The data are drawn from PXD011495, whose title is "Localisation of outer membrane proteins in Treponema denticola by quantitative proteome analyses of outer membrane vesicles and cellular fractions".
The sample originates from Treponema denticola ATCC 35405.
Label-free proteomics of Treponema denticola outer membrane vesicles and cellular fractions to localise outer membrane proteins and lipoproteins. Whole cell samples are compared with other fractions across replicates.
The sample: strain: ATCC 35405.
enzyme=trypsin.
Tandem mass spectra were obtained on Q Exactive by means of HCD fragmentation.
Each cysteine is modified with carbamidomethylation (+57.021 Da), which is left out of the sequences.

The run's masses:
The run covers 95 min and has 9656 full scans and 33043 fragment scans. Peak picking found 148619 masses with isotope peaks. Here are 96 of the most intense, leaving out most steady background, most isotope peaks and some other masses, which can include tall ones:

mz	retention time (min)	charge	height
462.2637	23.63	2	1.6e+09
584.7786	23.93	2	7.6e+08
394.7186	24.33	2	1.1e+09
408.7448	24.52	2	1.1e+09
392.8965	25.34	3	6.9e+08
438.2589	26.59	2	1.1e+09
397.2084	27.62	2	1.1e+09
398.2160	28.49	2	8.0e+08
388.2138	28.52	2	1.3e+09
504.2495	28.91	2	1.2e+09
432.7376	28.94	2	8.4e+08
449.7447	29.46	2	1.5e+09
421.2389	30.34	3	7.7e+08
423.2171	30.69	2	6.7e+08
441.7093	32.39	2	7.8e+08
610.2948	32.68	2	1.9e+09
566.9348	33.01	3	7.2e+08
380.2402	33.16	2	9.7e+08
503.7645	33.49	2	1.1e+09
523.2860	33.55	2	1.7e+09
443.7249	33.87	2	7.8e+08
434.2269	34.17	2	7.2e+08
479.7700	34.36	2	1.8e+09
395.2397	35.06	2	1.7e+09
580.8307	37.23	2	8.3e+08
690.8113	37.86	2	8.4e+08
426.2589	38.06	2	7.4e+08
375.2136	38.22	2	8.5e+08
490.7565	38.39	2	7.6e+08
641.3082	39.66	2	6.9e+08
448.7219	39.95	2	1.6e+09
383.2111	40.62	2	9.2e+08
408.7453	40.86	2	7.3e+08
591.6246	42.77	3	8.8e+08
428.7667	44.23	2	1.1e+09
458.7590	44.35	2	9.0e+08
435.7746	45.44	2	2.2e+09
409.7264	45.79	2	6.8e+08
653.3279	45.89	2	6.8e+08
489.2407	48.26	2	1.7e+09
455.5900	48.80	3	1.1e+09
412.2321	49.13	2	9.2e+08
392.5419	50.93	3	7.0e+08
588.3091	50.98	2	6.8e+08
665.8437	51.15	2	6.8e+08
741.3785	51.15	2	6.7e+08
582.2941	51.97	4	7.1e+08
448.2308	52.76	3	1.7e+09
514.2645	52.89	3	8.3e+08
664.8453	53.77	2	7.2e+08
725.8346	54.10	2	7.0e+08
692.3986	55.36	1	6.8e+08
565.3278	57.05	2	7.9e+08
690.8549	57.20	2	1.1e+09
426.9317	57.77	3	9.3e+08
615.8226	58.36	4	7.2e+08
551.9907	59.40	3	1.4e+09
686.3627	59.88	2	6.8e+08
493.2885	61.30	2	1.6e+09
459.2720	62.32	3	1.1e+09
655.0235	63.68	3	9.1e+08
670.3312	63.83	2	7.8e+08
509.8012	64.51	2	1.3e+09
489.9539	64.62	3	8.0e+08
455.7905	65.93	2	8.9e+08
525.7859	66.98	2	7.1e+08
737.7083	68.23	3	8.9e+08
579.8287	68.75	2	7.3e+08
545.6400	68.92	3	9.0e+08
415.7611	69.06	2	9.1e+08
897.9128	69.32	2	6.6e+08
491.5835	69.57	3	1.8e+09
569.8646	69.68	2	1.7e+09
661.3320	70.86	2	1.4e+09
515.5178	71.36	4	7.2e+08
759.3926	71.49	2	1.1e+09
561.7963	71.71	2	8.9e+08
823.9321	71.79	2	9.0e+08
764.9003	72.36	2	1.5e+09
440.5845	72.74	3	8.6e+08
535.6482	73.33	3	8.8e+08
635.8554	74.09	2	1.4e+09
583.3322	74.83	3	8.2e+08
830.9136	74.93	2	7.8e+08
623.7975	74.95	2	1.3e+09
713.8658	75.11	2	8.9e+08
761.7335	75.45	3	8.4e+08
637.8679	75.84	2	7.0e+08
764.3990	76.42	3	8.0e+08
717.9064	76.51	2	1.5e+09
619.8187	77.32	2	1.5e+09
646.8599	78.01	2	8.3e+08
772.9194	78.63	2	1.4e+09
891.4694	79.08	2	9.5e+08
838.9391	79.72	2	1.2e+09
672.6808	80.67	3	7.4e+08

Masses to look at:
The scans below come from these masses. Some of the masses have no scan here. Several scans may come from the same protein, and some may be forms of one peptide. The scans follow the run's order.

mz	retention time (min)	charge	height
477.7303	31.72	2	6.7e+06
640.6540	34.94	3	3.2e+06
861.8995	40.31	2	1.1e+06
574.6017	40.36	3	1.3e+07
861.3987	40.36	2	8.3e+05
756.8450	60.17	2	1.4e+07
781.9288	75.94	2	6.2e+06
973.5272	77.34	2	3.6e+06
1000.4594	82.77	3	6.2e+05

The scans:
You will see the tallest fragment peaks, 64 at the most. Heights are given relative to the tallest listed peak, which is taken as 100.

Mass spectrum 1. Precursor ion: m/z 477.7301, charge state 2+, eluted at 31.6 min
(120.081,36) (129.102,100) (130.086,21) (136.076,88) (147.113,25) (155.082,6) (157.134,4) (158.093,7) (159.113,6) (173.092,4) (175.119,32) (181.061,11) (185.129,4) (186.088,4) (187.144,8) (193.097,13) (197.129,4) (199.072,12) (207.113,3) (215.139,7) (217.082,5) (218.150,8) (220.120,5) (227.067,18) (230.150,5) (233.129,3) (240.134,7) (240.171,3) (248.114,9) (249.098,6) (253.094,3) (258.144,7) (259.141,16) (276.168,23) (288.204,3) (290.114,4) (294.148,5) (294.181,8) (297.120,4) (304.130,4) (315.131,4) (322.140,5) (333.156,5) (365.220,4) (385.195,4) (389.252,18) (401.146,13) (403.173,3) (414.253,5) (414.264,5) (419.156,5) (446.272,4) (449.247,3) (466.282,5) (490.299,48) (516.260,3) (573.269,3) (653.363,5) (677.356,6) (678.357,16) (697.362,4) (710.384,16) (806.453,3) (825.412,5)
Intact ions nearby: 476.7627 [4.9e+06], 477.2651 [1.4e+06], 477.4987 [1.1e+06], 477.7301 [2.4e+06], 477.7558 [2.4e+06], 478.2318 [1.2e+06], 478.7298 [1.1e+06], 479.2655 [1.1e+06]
Matches:
1. EDGYTITR | very strong
From: Antigen, putative (TDE_2242, Q73KH6)
Marked peaks:
immonium Y	136.08
y1-NH3	158.09
y1	175.12
a2	217.08
b2-H2O	227.07
y2-NH3	259.14
y2	276.17
int. GYT-H2O	304.13
int. GYT	322.14
y3	389.25
y4	490.30
y5	653.36
y6	710.38
y7	825.41

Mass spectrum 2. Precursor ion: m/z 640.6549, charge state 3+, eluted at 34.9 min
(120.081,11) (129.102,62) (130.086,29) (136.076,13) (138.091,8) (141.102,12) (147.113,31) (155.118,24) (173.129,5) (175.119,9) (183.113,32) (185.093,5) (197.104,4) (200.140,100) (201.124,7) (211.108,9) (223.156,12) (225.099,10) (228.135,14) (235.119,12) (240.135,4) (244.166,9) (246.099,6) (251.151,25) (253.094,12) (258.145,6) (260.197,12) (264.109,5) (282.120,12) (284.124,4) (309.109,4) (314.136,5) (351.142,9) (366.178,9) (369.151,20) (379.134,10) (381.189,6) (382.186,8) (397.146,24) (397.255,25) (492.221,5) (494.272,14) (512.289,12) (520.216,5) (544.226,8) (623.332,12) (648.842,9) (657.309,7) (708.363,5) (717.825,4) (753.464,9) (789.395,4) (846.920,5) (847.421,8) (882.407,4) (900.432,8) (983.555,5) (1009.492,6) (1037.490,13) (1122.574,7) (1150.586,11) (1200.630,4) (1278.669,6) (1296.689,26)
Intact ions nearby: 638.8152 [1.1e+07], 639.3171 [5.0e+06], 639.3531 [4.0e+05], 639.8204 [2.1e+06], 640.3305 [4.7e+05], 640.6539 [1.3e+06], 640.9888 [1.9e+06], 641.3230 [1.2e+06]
Matches:
1. NLDGSHPSETEIKDHIK | very strong
From: Antigen, putative (TDE_2242, Q73KH6)
Marked peaks:
y1-H2O	129.10
y1-NH3	130.09
y1	147.11
a2	200.14
b2-NH3	211.11
b2	228.14
y2	260.20
int. GSH-H2O	264.11
int. GSH	282.12
int. PSE	314.14
int. DHI	366.18
int. KDH	381.19
int. DGSH	397.15
y3	397.26
y4-H2O	494.27
y4	512.29
int. PSETE	544.23
y11++	648.84
int. PSETEI	657.31
y12-H2O++	708.36
y6	753.46
y14++	789.40
y15++	846.92
y15++ iso1	847.42
y8	983.56
y11-H2O	1278.67
y11	1296.69

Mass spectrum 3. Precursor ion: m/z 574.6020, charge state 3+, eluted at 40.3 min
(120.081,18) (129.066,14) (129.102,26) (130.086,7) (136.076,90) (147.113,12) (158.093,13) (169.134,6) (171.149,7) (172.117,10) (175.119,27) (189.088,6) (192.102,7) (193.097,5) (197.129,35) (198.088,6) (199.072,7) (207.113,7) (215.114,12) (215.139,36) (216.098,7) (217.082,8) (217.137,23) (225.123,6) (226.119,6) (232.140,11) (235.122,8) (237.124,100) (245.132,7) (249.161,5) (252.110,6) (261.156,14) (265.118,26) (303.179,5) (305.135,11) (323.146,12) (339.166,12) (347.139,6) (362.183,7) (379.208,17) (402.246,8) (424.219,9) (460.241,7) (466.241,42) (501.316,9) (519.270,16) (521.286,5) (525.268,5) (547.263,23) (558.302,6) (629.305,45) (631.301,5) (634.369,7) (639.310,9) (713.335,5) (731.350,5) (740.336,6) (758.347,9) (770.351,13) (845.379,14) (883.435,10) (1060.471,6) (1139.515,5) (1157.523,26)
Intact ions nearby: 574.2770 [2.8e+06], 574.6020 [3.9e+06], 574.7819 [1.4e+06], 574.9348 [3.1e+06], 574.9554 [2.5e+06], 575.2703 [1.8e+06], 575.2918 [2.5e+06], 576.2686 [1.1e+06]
Matches:
1. EINAHPSQSEYSFGR | very strong
From: Antigen, putative (TDE_2242, Q73KH6)
Marked peaks:
immonium F	120.08
immonium Y	136.08
y1-NH3	158.09
y1	175.12
int. SE-CO	189.09
int. SQ-H2O	198.09
int. SE-H2O	199.07
y2-NH3	215.11
a2	215.14
int. SQ	216.10
int. SE	217.08
b2-H2O	225.12
y2	232.14
int. NAH	323.15
b3-H2O	339.17
y3-NH3	362.18
y3	379.21
y4	466.24
b5-H2O	547.26
y5	629.31
b7-H2O	731.35
y13++	740.34
y6	758.35
y7	845.38
y9	1060.47
y10-H2O	1139.52
y10	1157.52

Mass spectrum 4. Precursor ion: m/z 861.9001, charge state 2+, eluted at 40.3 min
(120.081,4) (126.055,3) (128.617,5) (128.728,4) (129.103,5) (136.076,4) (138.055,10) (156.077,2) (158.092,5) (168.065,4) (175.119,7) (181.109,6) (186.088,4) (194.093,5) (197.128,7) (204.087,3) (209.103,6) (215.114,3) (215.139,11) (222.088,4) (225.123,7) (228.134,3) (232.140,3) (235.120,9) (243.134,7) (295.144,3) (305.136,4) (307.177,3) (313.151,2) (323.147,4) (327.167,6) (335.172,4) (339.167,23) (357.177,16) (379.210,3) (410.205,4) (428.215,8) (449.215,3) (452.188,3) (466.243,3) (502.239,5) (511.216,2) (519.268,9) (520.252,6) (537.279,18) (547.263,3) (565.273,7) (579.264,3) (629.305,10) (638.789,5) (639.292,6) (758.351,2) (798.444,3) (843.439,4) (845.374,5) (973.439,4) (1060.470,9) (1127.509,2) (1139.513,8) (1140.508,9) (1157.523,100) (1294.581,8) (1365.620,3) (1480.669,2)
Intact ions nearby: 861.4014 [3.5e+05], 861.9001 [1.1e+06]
Matches:
1. EINAHPSQSEYSFGR as its M+1 isotope | very strong
From: Antigen, putative (TDE_2242, Q73KH6)
Marked peaks:
immonium F	120.08
immonium Y	136.08
y1-NH3	158.09
y1	175.12
int. AH-CO	181.11
int. NA	186.09
int. AH	209.10
y2-NH3	215.11
a2	215.14
b2-H2O	225.12
int. IN	228.13
y2	232.14
int. HP	235.12
b2	243.13
int. PSQ	313.15
int. NAH	323.15
b3-H2O	339.17
b3	357.18
y3	379.21
b4-H2O	410.21
b4	428.22
y4-NH3	449.22
y4	466.24
a5	537.28
b5-H2O	547.26
b5	565.27
y10++	579.26
y5	629.31
y11-H2O++	638.79
y11-H2O++ iso1	639.29
y6	758.35
y7	845.37
y8	973.44
y9	1060.47
y10-H2O	1139.51
y10-H2O iso1	1140.51
y10	1157.52
y11	1294.58
y12	1365.62

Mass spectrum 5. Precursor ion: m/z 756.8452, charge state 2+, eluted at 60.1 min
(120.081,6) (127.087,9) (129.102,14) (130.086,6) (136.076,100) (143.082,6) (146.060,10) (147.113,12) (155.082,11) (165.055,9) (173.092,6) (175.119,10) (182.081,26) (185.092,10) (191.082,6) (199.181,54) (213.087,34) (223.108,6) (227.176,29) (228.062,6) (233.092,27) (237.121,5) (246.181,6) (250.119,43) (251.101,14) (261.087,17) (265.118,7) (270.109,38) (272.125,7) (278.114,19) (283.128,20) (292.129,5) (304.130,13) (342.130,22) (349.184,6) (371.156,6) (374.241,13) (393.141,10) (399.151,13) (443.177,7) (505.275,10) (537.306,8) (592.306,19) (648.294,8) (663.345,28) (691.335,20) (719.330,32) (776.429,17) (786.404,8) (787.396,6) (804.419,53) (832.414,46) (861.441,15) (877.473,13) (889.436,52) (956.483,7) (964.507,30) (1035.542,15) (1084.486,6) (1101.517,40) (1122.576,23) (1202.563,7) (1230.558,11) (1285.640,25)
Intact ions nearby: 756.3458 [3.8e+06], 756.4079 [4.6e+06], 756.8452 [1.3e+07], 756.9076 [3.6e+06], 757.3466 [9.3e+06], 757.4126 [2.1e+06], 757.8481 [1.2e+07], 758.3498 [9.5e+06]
Matches:
1. NYDYSANFYGAVK as its M+1 isotope | strong
From: Antigen, putative (TDE_2242, Q73KH6)
Marked peaks:
immonium F	120.08
y1-H2O	129.10
y1-NH3	130.09
immonium Y	136.08
y1	147.11
y2	246.18
a2	250.12
b2-NH3	261.09
b2	278.11
int. YGA	292.13
y4	374.24
b3	393.14
y5	537.31
y9	956.48

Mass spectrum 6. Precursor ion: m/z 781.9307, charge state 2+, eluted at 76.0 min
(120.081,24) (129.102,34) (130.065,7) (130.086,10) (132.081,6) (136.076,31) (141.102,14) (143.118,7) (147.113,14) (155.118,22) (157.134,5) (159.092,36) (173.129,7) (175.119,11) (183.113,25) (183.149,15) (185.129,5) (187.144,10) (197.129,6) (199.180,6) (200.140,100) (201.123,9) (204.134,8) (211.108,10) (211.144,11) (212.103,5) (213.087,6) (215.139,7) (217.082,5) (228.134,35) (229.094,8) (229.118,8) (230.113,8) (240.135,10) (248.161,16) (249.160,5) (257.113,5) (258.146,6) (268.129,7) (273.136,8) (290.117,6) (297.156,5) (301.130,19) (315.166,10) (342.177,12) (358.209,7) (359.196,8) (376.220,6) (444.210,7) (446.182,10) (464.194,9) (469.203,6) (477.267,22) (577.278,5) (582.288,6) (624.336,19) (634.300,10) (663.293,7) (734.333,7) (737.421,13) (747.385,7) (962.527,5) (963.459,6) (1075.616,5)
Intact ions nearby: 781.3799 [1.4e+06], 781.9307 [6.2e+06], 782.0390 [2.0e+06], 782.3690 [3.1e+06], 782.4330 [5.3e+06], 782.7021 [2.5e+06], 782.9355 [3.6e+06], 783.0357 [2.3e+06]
Matches:
1. NISGLNNLLFTQTK | very strong
From: Antigen, putative (TDE_2242, Q73KH6)
Marked peaks:
immonium F	120.08
y1-H2O	129.10
y1-NH3	130.09
y1	147.11
a2	200.14
b2-NH3	211.11
b2	228.13
int. ISG-H2O	240.14
y2	248.16
int. ISG	258.15
b3-H2O	297.16
b3	315.17
int. LNN	342.18
y3-H2O	358.21
y3-NH3	359.20
y3	376.22
y4	477.27
b6-NH3	582.29
y5	624.34
y6	737.42

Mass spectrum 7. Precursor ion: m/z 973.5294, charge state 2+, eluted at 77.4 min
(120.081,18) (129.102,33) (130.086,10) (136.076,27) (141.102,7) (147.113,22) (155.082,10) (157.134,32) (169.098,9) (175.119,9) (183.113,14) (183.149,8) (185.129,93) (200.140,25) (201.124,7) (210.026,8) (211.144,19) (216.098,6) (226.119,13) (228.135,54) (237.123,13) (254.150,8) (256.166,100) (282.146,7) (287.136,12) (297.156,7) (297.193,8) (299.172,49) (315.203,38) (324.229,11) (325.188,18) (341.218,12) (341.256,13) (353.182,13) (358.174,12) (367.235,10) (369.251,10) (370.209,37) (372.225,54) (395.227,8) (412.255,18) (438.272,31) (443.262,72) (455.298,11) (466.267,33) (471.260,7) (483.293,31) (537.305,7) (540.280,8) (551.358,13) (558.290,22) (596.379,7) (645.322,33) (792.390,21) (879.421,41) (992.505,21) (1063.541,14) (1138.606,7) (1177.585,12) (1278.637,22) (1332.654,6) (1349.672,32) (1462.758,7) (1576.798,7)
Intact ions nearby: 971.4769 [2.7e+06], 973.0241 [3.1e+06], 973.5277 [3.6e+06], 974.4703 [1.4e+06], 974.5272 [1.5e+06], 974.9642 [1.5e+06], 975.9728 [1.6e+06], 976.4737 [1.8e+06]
Matches:
1. IAALNIATNALSFSDAGPAK as its M+1 isotope | very strong
From: Antigen, putative (TDE_2242, Q73KH6)
Marked peaks:
immonium F	120.08
y1-H2O	129.10
y1-NH3	130.09
int. PA-CO	141.10
y1	147.11
int. GP	155.08
a2	157.13
int. PA	169.10
b2	185.13
y2-H2O	200.14
y2-NH3	201.12
int. TN	216.10
int. AGP	226.12
int. LN	228.14
b3	256.17
int. ATN	287.14
int. AGPA	297.16
y3-H2O	297.19
int. ALN	299.17
y3	315.20
int. LNI	341.22
a4	341.26
int. ATNA	358.17
b4	369.25
int. AALN	370.21
y4	372.23
int. ALNI	412.26
y5	443.26
a5	455.30
b5-NH3	466.27
b5	483.29
y6-H2O	540.28
y6	558.29
b6	596.38
y7	645.32
y8	792.39
y9	879.42
y10	992.51
y11	1063.54
y12	1177.59
y13	1278.64
y14-NH3	1332.65
y14	1349.67
y15	1462.76
y16	1576.80

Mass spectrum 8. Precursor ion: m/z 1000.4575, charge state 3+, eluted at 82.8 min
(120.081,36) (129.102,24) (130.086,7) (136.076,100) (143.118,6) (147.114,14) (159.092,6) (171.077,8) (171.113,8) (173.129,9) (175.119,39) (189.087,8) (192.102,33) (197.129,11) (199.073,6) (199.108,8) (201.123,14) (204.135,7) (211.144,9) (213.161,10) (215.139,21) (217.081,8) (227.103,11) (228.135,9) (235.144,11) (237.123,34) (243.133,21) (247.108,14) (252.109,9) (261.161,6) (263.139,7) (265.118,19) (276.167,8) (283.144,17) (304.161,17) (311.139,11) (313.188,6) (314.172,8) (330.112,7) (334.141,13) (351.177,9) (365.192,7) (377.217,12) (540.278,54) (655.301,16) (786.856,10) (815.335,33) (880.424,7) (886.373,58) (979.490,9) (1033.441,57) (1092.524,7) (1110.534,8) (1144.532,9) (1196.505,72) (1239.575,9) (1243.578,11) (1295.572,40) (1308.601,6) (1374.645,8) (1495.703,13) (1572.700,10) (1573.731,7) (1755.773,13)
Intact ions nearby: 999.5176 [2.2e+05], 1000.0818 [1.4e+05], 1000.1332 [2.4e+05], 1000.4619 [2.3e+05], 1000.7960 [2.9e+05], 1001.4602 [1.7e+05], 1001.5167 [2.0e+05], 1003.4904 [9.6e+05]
Matches:
1. YTSEGELLNHVMESIVYFACDYTTR as its M+1 isotope | very strong
From: Antigen, putative (TDE_2242, Q73KH6)
Marked peaks:
immonium F	120.08
immonium Y	136.08
int. TS-H2O	171.08
int. SI-CO	173.13
y1	175.12
int. TS	189.09
int. SE-H2O	199.07
int. SI	201.12
int. IV	213.16
int. EL-CO	215.14
int. SE	217.08
int. LN	228.14
int. VY-CO	235.14
a2	237.12
int. EL	243.13
b2-H2O	247.11
int. NH	252.11
int. VY	263.14
b2	265.12
y2	276.17
int. YF-CO	283.14
int. YF	311.14
b3-H2O	334.14
int. NHV	351.18
int. LNH	365.19
y3	377.22
y4	540.28
y5	655.30
b14-H2O++	786.86
y6	815.34
y7	886.37
y8	1033.44
b19++	1092.52
b10	1144.53
y9	1196.51
y10	1295.57
b12	1374.65
b14-H2O	1572.70
y14	1755.77

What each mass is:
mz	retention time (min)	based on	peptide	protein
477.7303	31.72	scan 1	EDGYTITR	Antigen, putative (Q73KH6)
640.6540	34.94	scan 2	NLDGSHPSETEIKDHIK	Antigen, putative (Q73KH6)
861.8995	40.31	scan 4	EINAHPSQSEYSFGR as its M+1 isotope	Antigen, putative (Q73KH6)
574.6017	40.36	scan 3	EINAHPSQSEYSFGR	Antigen, putative (Q73KH6)
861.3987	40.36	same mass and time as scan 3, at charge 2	EINAHPSQSEYSFGR	Antigen, putative (Q73KH6)
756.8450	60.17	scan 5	NYDYSANFYGAVK as its M+1 isotope	Antigen, putative (Q73KH6)
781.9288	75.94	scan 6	NISGLNNLLFTQTK	Antigen, putative (Q73KH6)
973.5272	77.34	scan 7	IAALNIATNALSFSDAGPAK as its M+1 isotope	Antigen, putative (Q73KH6)
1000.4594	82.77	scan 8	YTSEGELLNHVMESIVYFACDYTTR as its M+1 isotope	Antigen, putative (Q73KH6)

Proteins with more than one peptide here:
- Scans 1, 2, 3, 4, 5, 6, 7 and 8: 7 peptides of Antigen, putative (TDE_2242, Q73KH6). These scans cover residues 65-72, 127-140, 158-172, 192-216, 276-292, 365-377 and 411-430 of its 821 residues.